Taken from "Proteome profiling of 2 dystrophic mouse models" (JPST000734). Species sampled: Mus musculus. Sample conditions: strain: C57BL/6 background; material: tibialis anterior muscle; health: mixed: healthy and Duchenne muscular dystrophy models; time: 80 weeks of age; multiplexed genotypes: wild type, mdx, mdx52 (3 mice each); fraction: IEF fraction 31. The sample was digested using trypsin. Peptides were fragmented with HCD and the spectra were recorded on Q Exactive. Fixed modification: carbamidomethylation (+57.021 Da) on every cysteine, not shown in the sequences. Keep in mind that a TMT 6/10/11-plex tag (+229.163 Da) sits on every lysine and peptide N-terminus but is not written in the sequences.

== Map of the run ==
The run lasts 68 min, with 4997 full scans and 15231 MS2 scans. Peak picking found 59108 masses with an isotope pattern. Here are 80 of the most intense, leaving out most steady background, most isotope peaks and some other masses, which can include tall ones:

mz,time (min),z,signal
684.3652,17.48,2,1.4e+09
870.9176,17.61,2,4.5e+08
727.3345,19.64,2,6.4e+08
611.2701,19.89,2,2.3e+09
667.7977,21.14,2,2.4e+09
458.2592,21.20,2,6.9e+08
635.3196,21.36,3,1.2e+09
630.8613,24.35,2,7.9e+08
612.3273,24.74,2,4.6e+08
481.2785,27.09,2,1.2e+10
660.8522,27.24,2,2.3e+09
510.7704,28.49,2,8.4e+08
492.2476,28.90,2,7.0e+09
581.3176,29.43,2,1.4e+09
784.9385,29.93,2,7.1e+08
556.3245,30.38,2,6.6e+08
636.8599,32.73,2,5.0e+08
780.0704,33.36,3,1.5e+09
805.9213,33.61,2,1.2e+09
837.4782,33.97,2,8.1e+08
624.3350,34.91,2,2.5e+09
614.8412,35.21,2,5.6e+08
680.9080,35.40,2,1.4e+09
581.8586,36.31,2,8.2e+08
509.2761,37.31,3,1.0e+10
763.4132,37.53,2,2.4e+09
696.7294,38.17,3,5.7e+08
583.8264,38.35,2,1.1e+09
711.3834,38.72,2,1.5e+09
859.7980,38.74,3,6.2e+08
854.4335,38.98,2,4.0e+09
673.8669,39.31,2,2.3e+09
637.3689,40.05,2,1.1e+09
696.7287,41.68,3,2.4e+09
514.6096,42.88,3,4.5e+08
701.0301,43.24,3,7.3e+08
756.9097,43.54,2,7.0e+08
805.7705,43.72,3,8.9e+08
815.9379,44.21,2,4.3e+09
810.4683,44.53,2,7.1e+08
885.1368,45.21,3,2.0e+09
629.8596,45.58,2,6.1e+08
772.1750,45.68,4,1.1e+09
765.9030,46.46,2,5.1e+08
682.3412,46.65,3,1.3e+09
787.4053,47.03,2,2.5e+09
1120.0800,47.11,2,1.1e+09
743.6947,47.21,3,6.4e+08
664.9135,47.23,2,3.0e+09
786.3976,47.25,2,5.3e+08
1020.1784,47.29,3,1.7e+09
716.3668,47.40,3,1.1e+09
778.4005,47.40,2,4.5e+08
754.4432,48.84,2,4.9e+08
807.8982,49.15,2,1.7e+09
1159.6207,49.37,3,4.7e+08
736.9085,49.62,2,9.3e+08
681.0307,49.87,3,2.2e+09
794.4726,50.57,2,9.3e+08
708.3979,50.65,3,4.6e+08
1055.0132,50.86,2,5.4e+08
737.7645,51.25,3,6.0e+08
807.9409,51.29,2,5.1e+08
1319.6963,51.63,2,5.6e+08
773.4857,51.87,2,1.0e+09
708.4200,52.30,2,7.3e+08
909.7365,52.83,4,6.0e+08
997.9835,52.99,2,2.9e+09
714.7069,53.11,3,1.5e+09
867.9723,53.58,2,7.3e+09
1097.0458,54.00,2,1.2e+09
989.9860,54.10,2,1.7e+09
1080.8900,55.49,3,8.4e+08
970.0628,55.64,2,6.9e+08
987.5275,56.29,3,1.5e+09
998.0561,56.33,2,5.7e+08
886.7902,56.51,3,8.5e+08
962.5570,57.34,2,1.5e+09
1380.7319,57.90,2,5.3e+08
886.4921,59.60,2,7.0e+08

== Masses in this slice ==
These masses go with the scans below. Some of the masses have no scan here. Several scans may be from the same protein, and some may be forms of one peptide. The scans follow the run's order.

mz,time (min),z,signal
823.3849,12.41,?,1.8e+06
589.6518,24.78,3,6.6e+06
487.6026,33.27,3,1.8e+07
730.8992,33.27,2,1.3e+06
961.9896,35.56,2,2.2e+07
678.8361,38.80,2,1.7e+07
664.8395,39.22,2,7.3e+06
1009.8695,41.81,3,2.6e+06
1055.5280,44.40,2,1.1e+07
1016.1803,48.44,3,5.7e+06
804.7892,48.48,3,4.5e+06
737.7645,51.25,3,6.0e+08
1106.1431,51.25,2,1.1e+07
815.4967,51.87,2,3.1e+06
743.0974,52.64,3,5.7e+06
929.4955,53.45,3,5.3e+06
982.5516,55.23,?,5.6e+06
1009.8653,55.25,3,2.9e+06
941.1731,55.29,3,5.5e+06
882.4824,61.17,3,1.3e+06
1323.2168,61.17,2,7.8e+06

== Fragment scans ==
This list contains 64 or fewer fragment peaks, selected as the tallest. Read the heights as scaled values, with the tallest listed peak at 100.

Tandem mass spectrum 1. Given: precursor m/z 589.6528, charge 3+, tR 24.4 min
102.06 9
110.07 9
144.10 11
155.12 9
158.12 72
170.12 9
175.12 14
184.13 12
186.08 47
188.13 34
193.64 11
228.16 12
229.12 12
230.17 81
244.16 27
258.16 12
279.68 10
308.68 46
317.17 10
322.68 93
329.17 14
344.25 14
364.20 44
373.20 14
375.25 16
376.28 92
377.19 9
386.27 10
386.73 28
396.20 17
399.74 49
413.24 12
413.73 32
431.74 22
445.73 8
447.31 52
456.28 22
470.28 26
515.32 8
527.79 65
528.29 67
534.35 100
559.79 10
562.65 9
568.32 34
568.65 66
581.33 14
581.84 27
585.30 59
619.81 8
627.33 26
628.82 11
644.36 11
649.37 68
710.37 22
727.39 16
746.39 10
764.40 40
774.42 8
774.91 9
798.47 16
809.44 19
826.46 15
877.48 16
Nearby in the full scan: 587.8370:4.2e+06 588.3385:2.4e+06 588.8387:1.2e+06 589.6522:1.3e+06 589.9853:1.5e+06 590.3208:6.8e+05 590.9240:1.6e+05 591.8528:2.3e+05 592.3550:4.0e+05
First choice: REEM[Oxidation]VLDDSAK
Probability: 99%
Other contenders: nothing close
From: Sarcoplasmic/endoplasmic reticulum calcium ATPase 1 (Atp2a1, Q8R429)
Annotated peaks:
102.06  imm E
193.64  b1²⁺
230.17  intact tag
258.16  b2²⁺
322.68  b3²⁺
376.28  y1
386.27  b1
396.20  b4²⁺
445.73  b5²⁺
447.31  y2
515.32  b2
534.35  y3
559.79  b7²⁺
568.32  precursor-CH4SO³⁺
568.65  precursor-CH4SO³⁺ iso1
627.33  b3-NH3
644.36  b3
649.37  y4
727.39  b4-CH4SO
746.39  y5-H2O
764.40  y5
826.46  b5-CH4SO
877.48  y6

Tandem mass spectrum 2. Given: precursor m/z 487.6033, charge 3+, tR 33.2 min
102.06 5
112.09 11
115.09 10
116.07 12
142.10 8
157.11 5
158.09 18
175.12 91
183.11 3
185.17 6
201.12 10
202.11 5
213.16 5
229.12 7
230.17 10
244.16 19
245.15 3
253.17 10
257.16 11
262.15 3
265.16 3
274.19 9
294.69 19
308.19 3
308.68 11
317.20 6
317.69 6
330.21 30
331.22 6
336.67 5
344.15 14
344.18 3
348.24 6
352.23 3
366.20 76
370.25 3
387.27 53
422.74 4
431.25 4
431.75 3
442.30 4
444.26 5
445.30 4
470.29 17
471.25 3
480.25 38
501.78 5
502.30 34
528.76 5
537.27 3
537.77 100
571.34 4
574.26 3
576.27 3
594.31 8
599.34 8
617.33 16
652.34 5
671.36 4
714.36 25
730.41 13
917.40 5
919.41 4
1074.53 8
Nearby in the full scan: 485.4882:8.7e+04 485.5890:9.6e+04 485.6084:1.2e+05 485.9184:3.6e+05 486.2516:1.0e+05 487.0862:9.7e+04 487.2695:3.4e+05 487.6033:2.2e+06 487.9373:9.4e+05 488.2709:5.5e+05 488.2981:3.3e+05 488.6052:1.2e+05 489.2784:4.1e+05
First choice: TREDLDDLVR
Probability: 99%
Other contenders: nothing close
From: L-xylulose reductase (Dcxr, Q91X52)
Annotated peaks:
102.06  imm E
112.09  imm R-NH3
157.11  y1-H2O
158.09  y1-NH3
175.12  y1
185.17  int(LV-CO)
201.12  int(DL-CO)
213.16  int(LV)
229.12  int(DL)
230.17  intact tag
244.16  b2²⁺
257.16  y2-NH3
274.19  y2
308.68  b3²⁺
331.22  b1
344.15  int(DLD)
366.20  b4²⁺
370.25  y3-NH3
387.27  y3
422.74  b5²⁺
470.29  b2-NH3
471.25  b6-H2O²⁺
480.25  b6²⁺
502.30  y4
528.76  b7-H2O²⁺
537.77  b7²⁺
594.31  b8²⁺
599.34  b3-NH3
617.33  y5
714.36  b4-NH3
730.41  y6
1074.53  b7

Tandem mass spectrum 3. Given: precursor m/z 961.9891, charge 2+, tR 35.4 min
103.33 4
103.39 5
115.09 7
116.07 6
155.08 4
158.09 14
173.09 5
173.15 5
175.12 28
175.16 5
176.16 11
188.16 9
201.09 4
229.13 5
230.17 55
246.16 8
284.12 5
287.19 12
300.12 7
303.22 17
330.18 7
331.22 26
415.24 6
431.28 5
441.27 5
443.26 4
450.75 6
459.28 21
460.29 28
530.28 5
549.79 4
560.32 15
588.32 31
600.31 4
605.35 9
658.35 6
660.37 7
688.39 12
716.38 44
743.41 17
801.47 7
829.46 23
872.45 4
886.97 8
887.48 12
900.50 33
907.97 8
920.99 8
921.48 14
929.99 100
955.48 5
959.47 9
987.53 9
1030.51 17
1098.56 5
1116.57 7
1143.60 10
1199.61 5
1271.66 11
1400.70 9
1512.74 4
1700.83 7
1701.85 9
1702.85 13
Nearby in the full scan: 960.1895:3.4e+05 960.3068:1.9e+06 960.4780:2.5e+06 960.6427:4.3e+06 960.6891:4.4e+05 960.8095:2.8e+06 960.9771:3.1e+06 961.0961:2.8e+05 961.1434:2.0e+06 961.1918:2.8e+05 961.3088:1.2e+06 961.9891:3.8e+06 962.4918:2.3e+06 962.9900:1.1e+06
First choice: TQEQLASEM[Oxidation]AELTAR
Probability: 99%
Other contenders: nothing close
From: Moesin (Msn, P26041)
Annotated peaks:
155.08  int(TA-H2O)
158.09  y1-NH3
173.09  int(TA)
175.12  y1
201.09  int(AE)
229.13  y2-NH3
230.17  intact tag
246.16  y2
303.22  a1
330.18  y3-NH3
331.22  b1
431.28  a2
441.27  b2-H2O
443.26  y4-NH3
459.28  b2
460.29  y4
560.32  a3
588.32  b3
660.37  y6
716.38  b4
743.41  y7-CH4SO
801.47  a5
829.46  b5
872.45  y8-CH4SO
900.50  b6
929.99  precursor-CH4SO²⁺
987.53  b7
1030.51  y10-CH4SO
1098.56  b8-H2O
1116.57  b8
1143.60  y11-CH4SO
1199.61  b9-CH4SO
1271.66  y12-CH4SO
1400.70  y13-CH4SO

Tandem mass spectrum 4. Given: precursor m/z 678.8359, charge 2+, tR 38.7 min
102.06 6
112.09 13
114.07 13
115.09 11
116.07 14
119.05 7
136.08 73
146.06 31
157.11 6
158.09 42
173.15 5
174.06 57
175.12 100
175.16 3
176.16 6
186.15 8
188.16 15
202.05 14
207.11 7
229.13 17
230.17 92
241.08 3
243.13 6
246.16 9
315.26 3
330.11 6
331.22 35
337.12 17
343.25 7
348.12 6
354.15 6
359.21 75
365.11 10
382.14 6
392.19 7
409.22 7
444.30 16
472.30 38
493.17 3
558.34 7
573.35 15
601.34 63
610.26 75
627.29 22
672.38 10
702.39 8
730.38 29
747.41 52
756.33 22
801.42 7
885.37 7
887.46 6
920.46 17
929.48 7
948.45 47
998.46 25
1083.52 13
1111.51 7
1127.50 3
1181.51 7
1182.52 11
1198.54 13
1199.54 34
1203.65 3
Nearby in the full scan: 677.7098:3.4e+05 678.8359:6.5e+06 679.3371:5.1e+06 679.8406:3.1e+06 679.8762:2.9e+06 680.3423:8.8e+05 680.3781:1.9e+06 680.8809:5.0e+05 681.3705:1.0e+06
First choice: ELEEW[Dioxidation]YAR
Probability: 90%
Other contenders: nothing close
From: Clathrin light chain A (Clta, O08585)
Annotated peaks:
102.06  imm E
112.09  imm R-NH3
136.08  imm Y
157.11  y1-H2O
158.09  y1-NH3
175.12  y1
229.13  y2-NH3
230.17  intact tag
243.13  int(LE)
246.16  y2
330.11  int(EW[Dioxidation]-H2O)
331.22  a1
348.12  int(EW[Dioxidation])
354.15  int(W[Dioxidation]Y-CO)
359.21  b1
382.14  int(W[Dioxidation]Y)
392.19  y3-NH3
409.22  y3
444.30  a2
472.30  b2
573.35  a3
601.34  b3
610.26  y4-NH3
627.29  y4
702.39  a4
730.38  b4
756.33  y5
885.37  y6
920.46  a5
948.45  b5
998.46  y7
1083.52  a6
1111.51  b6

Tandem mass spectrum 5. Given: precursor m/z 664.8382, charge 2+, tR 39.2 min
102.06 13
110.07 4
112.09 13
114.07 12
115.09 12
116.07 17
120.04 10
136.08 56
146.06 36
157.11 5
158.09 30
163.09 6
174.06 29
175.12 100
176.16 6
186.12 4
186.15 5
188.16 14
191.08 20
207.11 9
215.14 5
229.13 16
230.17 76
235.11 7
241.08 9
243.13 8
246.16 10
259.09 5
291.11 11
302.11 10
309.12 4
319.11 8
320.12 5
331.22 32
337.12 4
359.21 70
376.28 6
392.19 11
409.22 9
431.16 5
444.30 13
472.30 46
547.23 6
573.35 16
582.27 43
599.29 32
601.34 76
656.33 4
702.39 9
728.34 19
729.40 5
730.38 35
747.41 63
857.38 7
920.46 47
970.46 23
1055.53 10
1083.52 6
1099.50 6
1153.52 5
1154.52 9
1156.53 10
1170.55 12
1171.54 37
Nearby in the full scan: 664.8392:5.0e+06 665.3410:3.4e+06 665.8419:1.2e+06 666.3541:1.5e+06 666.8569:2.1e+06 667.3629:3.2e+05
Compared with scan 4, this peptide measures about 28.00 Da lighter. Recurring here: that scan's b1, b2, b3, b4, y1, y2 and y3. Shifted by that mass: scan 4's b5 to 920.46, b6 to 1083.52, y4 to 599.29, y5 to 728.34, y6 to 857.38.
First choice: ELEEW[Trp->Kynurenin]YAR
Probability: 90%
Other contenders: nothing close
From: Clathrin light chain A (Clta, O08585)
Annotated peaks:
102.06  imm E
112.09  imm R-NH3
136.08  imm Y
157.11  y1-H2O
158.09  y1-NH3
175.12  y1
207.11  int(YA-CO)
215.14  int(LE-CO)
229.13  y2-NH3
230.17  intact tag
235.11  int(YA)
241.08  int(EE-H2O)
243.13  int(LE)
246.16  y2
259.09  int(EE)
302.11  int(EW[Trp->Kynurenin]-H2O)
320.12  int(EW[Trp->Kynurenin])
331.22  a1
359.21  b1
392.19  y3-NH3
409.22  y3
444.30  a2
472.30  b2
573.35  a3
582.27  y4-NH3
599.29  y4
601.34  b3
702.39  a4
728.34  y5
730.38  b4
857.38  y6
920.46  b5
970.46  y7
1055.53  a6
1083.52  b6

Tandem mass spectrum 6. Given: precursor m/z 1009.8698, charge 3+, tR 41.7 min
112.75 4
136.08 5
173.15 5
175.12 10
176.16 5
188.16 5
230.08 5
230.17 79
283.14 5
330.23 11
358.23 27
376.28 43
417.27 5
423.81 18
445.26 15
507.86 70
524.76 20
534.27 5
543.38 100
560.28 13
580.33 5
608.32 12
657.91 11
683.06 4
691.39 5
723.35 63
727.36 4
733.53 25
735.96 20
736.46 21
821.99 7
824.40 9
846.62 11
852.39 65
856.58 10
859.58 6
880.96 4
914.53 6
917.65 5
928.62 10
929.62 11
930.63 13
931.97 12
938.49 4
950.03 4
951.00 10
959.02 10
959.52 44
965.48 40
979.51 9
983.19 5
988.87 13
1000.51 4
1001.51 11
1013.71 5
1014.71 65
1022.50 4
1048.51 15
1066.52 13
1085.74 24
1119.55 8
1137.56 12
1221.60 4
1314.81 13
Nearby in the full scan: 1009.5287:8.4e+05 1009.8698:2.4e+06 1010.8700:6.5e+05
First choice: QSYDEITAM[Oxidation]TGDGVNDAPALKK
Probability: 99%
Other contenders: nothing close
From: Sarcoplasmic/endoplasmic reticulum calcium ATPase 1 (Atp2a1, Q8R429)
Annotated peaks:
136.08  imm Y
230.08  int(ND)
230.17  intact tag
330.23  a1
358.23  b1
376.28  y1
417.27  a2
423.81  y3²⁺
445.26  b2
507.86  y5²⁺
543.38  y6²⁺
580.33  a3
608.32  b3
657.91  y8²⁺
723.35  b4
733.53  y2
735.96  y10²⁺
736.46  y10²⁺ iso1
821.99  y12²⁺
824.40  a5
846.62  y3
852.39  b5
917.65  y4
965.48  b6
1014.71  y5
1048.51  b7-H2O
1066.52  b7
1085.74  y6
1119.55  b8-H2O
1137.56  b8
1314.81  y8

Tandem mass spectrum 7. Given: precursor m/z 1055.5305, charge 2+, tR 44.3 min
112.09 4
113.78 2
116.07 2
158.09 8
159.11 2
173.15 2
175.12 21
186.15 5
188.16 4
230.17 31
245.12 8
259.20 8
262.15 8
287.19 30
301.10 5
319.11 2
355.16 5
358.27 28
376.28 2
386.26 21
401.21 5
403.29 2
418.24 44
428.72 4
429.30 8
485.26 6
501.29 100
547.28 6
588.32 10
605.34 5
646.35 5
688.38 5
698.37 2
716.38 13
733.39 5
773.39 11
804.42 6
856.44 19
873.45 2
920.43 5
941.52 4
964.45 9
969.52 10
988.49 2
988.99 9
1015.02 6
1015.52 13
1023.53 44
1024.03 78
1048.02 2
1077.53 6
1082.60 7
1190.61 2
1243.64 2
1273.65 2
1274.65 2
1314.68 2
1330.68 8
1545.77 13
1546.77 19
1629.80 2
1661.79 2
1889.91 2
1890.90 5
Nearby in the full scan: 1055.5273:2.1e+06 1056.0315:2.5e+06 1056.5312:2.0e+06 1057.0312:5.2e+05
First choice: GVDSQGM[Oxidation]LLCASVEGVSR
Probability: 99%
Other contenders: nothing close
From: Tyrosine--tRNA ligase, cytoplasmic (Yars1, Q91WQ3)
Annotated peaks:
112.09  imm R-NH3
158.09  y1-NH3
175.12  y1
230.17  intact tag
245.12  y2-NH3
259.20  a1
262.15  y2
287.19  b1
301.10  int(CAS-H2O)
319.11  int(CAS)
358.27  a2
386.26  b2
401.21  y4-NH3
418.24  y4
501.29  b3
547.28  y5
588.32  b4
646.35  y6
688.38  a5
698.37  b5-H2O
716.38  b5
733.39  y7
773.39  b6
804.42  y8
856.44  b7-CH4SO
920.43  b7
964.45  y9
969.52  b8-CH4SO
1023.53  precursor-CH4SO²⁺
1024.03  precursor-CH4SO²⁺ iso1
1077.53  y10
1082.60  b9-CH4SO
1190.61  y11
1273.65  y12-CH4SO
1274.65  y12-CH4SO iso1
1330.68  y13-CH4SO
1545.77  b13-H2O
1546.77  b13-H2O iso1

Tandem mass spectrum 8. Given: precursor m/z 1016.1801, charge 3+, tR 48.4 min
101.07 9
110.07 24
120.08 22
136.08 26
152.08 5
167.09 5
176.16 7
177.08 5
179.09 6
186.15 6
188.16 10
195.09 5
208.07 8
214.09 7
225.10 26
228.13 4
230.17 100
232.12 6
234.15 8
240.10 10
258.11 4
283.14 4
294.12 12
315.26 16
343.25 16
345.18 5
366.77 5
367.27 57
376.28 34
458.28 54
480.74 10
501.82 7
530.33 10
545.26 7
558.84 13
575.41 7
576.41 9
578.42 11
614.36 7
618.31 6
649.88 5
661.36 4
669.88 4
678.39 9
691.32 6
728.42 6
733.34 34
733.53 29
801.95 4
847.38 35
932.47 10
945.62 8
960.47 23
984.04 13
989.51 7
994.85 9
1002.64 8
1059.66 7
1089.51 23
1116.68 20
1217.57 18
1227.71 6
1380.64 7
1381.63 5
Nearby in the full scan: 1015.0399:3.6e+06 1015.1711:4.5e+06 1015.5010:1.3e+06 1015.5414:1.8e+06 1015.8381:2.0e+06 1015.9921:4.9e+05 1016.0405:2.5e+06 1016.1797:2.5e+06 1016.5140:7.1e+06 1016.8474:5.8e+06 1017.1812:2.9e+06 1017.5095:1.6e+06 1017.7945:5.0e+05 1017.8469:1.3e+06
First choice: IDCDNLEQYFM[Oxidation]QQGGGPDKK
Probability: 99%
Other contenders: nothing close
From: ATP-dependent RNA helicase DDX1 (Ddx1, Q91VR5)
Annotated peaks:
101.07  imm Q
120.08  imm F
136.08  imm Y
228.13  int(NL)
230.17  intact tag
240.10  int(EQ-H2O)
258.11  int(EQ)
315.26  a1
343.25  b1
367.27  y2²⁺
376.28  y1
458.28  b2
501.82  y5²⁺
530.33  y6²⁺
558.84  y7²⁺
614.36  y8-NH3²⁺
618.31  b3
678.39  y9-NH3²⁺
733.34  b4
733.53  y2
847.38  b5
932.47  a6
945.62  y4
960.47  b6
994.85  precursor-CH4SO³⁺
1002.64  y5
1059.66  y6
1089.51  b7
1116.68  y7
1217.57  b8
1227.71  y8-NH3
1380.64  b9

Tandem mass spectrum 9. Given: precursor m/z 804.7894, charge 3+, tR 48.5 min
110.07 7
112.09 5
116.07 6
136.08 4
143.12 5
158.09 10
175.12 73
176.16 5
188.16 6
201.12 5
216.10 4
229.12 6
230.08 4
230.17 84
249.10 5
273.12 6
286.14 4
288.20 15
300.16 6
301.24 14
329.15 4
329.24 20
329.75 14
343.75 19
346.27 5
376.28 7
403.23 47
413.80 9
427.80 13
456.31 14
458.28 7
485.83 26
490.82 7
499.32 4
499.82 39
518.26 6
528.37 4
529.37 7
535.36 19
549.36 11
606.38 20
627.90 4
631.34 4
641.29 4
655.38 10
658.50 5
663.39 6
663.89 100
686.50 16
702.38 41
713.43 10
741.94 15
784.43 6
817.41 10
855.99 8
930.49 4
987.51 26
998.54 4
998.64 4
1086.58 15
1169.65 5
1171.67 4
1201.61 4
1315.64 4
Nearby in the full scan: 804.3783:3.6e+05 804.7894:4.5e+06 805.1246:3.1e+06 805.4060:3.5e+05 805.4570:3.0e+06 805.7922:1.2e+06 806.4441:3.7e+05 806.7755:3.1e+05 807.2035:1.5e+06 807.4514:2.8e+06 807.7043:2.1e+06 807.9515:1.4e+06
First choice: VKPAGSVNDVGLDALDLDR
Probability: 99%
Other contenders: nothing close
From: Ena/VASP-like protein (Evl, P70429)
Annotated peaks:
112.09  imm R-NH3
158.09  y1-NH3
175.12  y1
201.12  int(LD-CO)
216.10  int(AGS)
229.12  int(LD)
230.08  int(ND)
230.17  intact tag
273.12  y2-NH3
286.14  int(GLD)
300.16  int(LDA)
301.24  a1
329.15  int(VND)
329.24  b1
343.75  b2²⁺
403.23  y3
427.80  b4²⁺
456.31  b5²⁺
490.82  b6-H2O²⁺
499.82  b6²⁺
518.26  y4
549.36  b7²⁺
606.38  b8²⁺
631.34  y5
655.38  b9-NH3²⁺
658.50  a2
663.89  b9²⁺
686.50  b2
702.38  y6
713.43  b10²⁺
741.94  b11²⁺
817.41  y7
855.99  b13²⁺
930.49  y8
987.51  y9
998.64  b6
1086.58  y10
1201.61  y11
1315.64  y12

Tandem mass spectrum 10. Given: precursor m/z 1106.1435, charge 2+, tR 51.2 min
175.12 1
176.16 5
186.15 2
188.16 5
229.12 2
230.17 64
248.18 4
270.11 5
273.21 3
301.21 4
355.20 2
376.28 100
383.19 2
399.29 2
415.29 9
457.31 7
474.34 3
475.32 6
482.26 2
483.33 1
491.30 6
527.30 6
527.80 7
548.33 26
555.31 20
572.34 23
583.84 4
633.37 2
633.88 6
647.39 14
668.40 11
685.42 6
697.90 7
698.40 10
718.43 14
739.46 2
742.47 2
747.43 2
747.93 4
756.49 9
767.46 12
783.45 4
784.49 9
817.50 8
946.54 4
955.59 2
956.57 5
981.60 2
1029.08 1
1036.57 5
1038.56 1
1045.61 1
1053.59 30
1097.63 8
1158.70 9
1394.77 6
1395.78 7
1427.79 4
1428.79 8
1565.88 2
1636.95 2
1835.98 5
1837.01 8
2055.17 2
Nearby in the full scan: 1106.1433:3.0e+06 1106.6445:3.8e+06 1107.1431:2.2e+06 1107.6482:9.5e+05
First choice: ARDIVPGDIVEVAVGDK
Probability: 99%
Other contenders: nothing close
From: Sarcoplasmic/endoplasmic reticulum calcium ATPase 1 (Atp2a1, Q8R429) (or a close relative)
Annotated peaks:
229.12  int(DI)
230.17  intact tag
270.11  int(PGD)
273.21  a1
301.21  b1
376.28  y1
383.19  int(PGDI)
457.31  b2
482.26  int(PGDIV)
491.30  y2
527.30  b8²⁺
527.80  b8²⁺ iso1
548.33  y3
555.31  b3-NH3
572.34  b3
583.84  b9²⁺
633.37  b10²⁺
647.39  y4
668.40  b4-NH3
685.42  b4
697.90  b11²⁺
698.40  b11²⁺ iso1
718.43  y5
747.43  b12²⁺
756.49  a5
767.46  b5-NH3
784.49  b5
817.50  y6
946.54  y7
1036.57  b8-NH3
1045.61  y8
1053.59  b8
1097.63  precursor-NH3²⁺
1158.70  y9
1394.77  b11
1395.78  b11 iso1
1427.79  y12
1428.79  y12 iso1
1835.98  b16

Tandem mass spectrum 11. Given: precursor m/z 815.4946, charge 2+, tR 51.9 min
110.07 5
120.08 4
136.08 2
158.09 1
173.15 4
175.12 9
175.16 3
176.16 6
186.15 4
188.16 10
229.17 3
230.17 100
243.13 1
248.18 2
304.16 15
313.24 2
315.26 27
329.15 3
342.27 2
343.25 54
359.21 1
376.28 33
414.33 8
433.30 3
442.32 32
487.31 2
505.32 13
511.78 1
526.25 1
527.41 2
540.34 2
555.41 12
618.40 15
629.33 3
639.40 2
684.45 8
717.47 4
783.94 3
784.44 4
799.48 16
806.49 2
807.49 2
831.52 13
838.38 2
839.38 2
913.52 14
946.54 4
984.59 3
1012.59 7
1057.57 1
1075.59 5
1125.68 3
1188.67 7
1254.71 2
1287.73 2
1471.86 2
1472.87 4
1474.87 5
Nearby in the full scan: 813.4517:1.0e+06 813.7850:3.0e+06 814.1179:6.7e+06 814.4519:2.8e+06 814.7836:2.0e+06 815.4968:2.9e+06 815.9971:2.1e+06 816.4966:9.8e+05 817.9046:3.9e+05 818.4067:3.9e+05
First choice: LVLEDNVLEK
Probability: 99%
Other contenders: nothing close
From: E3 ubiquitin-protein ligase listerin (Ltn1, Q6A009)
Annotated peaks:
230.17  intact tag
243.13  int(LE)
315.26  a1
329.15  int(DNV)
343.25  b1
376.28  y1
414.33  a2
442.32  b2
487.31  y2-H2O
505.32  y2
527.41  a3
555.41  b3
618.40  y3
684.45  b4
717.47  y4
799.48  b5
806.49  precursor-H2O²⁺
831.52  y5
913.52  b6
946.54  y6
984.59  a7
1012.59  b7
1057.57  y7-H2O
1075.59  y7
1125.68  b8
1188.67  y8
1254.71  b9
1287.73  y9

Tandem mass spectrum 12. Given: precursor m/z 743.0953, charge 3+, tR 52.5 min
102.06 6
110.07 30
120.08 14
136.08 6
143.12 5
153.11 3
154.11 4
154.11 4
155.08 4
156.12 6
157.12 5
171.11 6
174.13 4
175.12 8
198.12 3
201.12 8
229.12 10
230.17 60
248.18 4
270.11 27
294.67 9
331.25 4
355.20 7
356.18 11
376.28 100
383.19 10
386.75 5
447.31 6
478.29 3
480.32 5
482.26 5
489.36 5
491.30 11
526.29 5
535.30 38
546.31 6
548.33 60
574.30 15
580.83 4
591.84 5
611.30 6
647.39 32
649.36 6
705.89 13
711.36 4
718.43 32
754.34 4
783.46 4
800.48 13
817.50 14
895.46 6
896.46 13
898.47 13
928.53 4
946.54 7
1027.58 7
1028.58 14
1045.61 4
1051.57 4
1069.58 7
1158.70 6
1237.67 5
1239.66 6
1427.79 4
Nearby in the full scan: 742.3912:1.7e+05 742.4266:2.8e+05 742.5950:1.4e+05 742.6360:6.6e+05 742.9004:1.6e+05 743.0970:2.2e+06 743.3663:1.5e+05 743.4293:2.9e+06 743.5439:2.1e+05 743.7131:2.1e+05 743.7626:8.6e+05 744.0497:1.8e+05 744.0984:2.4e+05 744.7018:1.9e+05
First choice: unidentified

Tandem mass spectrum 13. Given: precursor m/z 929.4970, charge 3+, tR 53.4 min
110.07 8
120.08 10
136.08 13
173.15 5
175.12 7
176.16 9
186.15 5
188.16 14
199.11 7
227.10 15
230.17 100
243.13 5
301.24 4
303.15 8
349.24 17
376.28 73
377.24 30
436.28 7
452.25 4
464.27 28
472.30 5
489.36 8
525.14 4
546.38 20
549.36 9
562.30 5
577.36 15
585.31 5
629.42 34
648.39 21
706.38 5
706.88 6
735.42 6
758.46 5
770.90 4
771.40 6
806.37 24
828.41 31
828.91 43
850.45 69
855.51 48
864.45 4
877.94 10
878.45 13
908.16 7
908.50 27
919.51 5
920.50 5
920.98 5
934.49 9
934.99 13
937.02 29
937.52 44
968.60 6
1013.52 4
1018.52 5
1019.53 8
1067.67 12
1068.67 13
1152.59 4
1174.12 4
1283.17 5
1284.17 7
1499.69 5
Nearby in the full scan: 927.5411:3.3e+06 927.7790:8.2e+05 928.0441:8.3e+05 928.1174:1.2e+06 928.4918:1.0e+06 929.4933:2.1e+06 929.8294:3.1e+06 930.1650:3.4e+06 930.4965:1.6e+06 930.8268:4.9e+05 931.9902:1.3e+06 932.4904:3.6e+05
First choice: FSIASDYRLEEDVLPEM[Oxidation]GIK
Probability: 99%
Other contenders: nothing close
From: Serine (or cysteine) peptidase inhibitor, clade A, member 3K (Serpina3k, A0A0R4J0I1)
Annotated peaks:
120.08  imm F
136.08  imm Y
199.11  int(PE-CO)
227.10  int(PE)
230.17  intact tag
243.13  int(LE)
349.24  a1
376.28  y1
377.24  b1
436.28  a2
464.27  b2
489.36  y2
546.38  y3
549.36  a3
562.30  int(YRLE)
577.36  b3
585.31  b8²⁺
629.42  y4-CH4SO
648.39  b4
706.38  b10²⁺
706.88  b10²⁺ iso1
735.42  b5
758.46  y5-CH4SO
770.90  b11²⁺
771.40  b11²⁺ iso1
828.41  b12²⁺
828.91  b12²⁺ iso1
850.45  b6
855.51  y6-CH4SO
877.94  b13²⁺
878.45  b13²⁺ iso1
908.16  precursor-CH4SO³⁺
919.51  y6
934.49  b14²⁺
934.99  b14²⁺ iso1
968.60  y7-CH4SO
1013.52  b7
1067.67  y8-CH4SO
1068.67  y8-CH4SO iso1
1152.59  b8-NH3

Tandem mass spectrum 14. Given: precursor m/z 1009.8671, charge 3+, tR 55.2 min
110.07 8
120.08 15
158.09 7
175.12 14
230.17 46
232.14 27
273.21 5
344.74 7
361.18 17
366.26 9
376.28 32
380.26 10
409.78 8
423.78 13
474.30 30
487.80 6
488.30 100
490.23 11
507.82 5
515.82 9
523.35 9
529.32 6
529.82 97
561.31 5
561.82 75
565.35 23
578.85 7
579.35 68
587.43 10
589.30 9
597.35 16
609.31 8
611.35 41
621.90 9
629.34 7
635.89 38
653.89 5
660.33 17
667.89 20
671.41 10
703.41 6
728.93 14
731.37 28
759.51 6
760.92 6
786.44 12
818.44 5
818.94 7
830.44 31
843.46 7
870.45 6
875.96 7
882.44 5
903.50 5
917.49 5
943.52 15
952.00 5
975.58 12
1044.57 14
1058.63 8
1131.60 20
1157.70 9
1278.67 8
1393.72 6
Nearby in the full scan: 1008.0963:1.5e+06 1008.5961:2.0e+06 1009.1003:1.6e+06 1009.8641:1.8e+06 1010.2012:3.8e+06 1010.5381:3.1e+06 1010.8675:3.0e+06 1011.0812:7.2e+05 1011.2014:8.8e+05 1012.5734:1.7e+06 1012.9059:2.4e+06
First choice: KTASEM[Oxidation]VLADDNFSTIVAAVEEGR
Probability: 99%
Other contenders: nothing close
From: Sarcoplasmic/endoplasmic reticulum calcium ATPase 1 (Atp2a1, Q8R429) (or a close relative)
Annotated peaks:
120.08  imm F
158.09  y1-NH3
175.12  y1
230.17  intact tag
232.14  y2
344.74  b2²⁺
361.18  y3
380.26  b3²⁺
423.78  b4²⁺
488.30  b5²⁺
490.23  y4
561.82  b6²⁺
587.43  b1
589.30  y5
611.35  b7²⁺
660.33  y6
667.89  b8²⁺
703.41  b9²⁺
731.37  y7
759.51  b3
760.92  b10²⁺
818.44  b11²⁺
818.94  b11²⁺ iso1
830.44  y8
943.52  y9
975.58  b5
1044.57  y10
1058.63  b6-CH4SO
1131.60  y11
1157.70  b7-CH4SO
1278.67  y12

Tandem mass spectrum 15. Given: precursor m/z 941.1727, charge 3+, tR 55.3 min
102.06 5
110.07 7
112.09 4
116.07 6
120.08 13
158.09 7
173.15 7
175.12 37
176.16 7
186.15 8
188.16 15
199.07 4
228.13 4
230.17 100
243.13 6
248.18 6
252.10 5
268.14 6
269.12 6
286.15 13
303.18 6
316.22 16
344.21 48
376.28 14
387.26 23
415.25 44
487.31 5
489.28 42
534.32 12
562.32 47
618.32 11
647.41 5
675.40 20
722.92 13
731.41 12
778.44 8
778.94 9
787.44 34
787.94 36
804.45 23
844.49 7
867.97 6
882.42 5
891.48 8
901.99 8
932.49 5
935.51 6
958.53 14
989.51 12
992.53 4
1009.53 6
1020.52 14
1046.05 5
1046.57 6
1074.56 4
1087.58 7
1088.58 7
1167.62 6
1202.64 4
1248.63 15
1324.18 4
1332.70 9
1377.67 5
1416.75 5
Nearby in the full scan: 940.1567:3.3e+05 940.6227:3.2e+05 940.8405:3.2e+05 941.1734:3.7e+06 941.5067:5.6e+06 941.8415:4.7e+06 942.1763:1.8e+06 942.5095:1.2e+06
First choice: NAFLESELDEKENLLESVQR
Probability: 99%
Other contenders: nothing close
From: Nuclear distribution protein nudE homolog 1 (Nde1, Q9CZA6)
Annotated peaks:
102.06  imm E
112.09  imm R-NH3
120.08  imm F
158.09  y1-NH3
175.12  y1
228.13  int(NL)
230.17  intact tag
243.13  int(LE)
286.15  y2-NH3
303.18  y2
316.22  a1
344.21  b1
387.26  a2
415.25  b2
487.31  int(EK)
489.28  y4
534.32  a3
562.32  b3
618.32  y5
647.41  a4
675.40  b4
722.92  y10²⁺
731.41  y6
778.44  y11-H2O²⁺
778.94  y11-NH3²⁺
787.44  y11²⁺
787.94  y11²⁺ iso1
804.45  b5
844.49  y7
867.97  b11²⁺
891.48  b6
932.49  b12²⁺
958.53  y8
989.51  b13²⁺
992.53  a7
1009.53  y15²⁺
1020.52  b7
1046.05  b14²⁺
1087.58  y9
1088.58  y9 iso1
1248.63  b9
1377.67  b10

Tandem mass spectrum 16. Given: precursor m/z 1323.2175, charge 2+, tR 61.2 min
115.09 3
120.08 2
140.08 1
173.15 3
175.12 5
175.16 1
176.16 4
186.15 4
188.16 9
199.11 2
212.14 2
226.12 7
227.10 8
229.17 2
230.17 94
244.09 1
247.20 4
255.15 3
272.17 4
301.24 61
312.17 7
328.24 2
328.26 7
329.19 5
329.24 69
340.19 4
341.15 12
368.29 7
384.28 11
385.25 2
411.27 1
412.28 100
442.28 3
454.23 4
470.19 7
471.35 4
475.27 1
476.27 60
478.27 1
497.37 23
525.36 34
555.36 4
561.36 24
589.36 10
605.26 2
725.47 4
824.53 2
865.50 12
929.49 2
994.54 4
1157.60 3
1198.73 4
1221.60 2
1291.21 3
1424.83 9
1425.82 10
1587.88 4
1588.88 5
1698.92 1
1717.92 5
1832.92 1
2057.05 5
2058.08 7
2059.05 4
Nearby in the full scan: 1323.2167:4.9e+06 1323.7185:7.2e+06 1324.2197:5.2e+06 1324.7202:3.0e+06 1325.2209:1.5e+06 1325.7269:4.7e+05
First choice: VM[Oxidation]IPQDEYPEINFVGLLIGPR
Probability: 99%
Other contenders: nothing close
From: Splicing factor 1 (Sf1, Q64213)
Annotated peaks:
120.08  imm F
175.12  y1
199.11  int(PE-CO)
226.12  int(PQ)
227.10  int(PE)
230.17  intact tag
244.09  int(QD)
255.15  y2-NH3
272.17  y2
301.24  a1
312.17  y3-NH3
329.19  y3
329.24  b1
340.19  int(PEI)
341.15  int(PQD)
412.28  b2-CH4SO
442.28  y4
454.23  int(IPQD)
470.19  int(PQDE)
476.27  b2
525.36  b3-CH4SO
555.36  y5
561.36  a3
589.36  b3
725.47  y7
824.53  y8
865.50  b6-CH4SO
929.49  b6
994.54  b7-CH4SO
1157.60  b8-CH4SO
1198.73  y11
1221.60  b8
1424.83  y13
1425.82  y13 iso1
1587.88  y14
1588.88  y14 iso1
1698.92  y15-H2O
2057.05  y18

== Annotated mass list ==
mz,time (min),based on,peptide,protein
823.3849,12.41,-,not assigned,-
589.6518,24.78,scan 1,REEM[Oxidation]VLDDSAK,Atp2a1
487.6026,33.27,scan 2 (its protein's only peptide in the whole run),TREDLDDLVR,Dcxr (rests on one peptide)
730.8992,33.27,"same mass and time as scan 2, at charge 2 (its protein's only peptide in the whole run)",TREDLDDLVR,Dcxr (rests on one peptide)
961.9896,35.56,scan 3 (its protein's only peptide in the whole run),TQEQLASEM[Oxidation]AELTAR,Msn (rests on one peptide)
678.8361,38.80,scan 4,ELEEW[Dioxidation]YAR,Clta
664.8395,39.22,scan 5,ELEEW[Trp->Kynurenin]YAR,Clta
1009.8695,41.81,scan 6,QSYDEITAM[Oxidation]TGDGVNDAPALKK,Atp2a1
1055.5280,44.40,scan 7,GVDSQGM[Oxidation]LLCASVEGVSR,Yars1
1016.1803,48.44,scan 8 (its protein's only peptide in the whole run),IDCDNLEQYFM[Oxidation]QQGGGPDKK,Ddx1 (rests on one peptide)
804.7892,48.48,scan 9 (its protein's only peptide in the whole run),VKPAGSVNDVGLDALDLDR,Evl (rests on one peptide)
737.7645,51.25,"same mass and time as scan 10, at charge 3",ARDIVPGDIVEVAVGDK,Atp2a1 (or a close relative)
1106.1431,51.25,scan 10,ARDIVPGDIVEVAVGDK,Atp2a1 (or a close relative)
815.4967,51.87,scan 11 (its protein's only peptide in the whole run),LVLEDNVLEK,Ltn1 (rests on one peptide)
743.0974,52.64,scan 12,not assigned,-
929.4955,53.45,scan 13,FSIASDYRLEEDVLPEM[Oxidation]GIK,Serpina3k
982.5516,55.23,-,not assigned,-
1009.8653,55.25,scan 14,KTASEM[Oxidation]VLADDNFSTIVAAVEEGR,Atp2a1 (or a close relative)
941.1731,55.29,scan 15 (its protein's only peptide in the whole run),NAFLESELDEKENLLESVQR,Nde1 (rests on one peptide)
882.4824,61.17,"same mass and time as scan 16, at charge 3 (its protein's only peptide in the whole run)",VM[Oxidation]IPQDEYPEINFVGLLIGPR,Sf1 (rests on one peptide)
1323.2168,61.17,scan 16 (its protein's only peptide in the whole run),VM[Oxidation]IPQDEYPEINFVGLLIGPR,Sf1 (rests on one peptide)

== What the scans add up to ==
- Scans 1, 6, 10 and 14: 4 peptides of Sarcoplasmic/endoplasmic reticulum calcium ATPase 1 (Atp2a1, Q8R429). These scans cover residues 142-158, 573-583, 692-713 and 728-751 of its 994 residues. 2 of the peptides could also come from a close relative.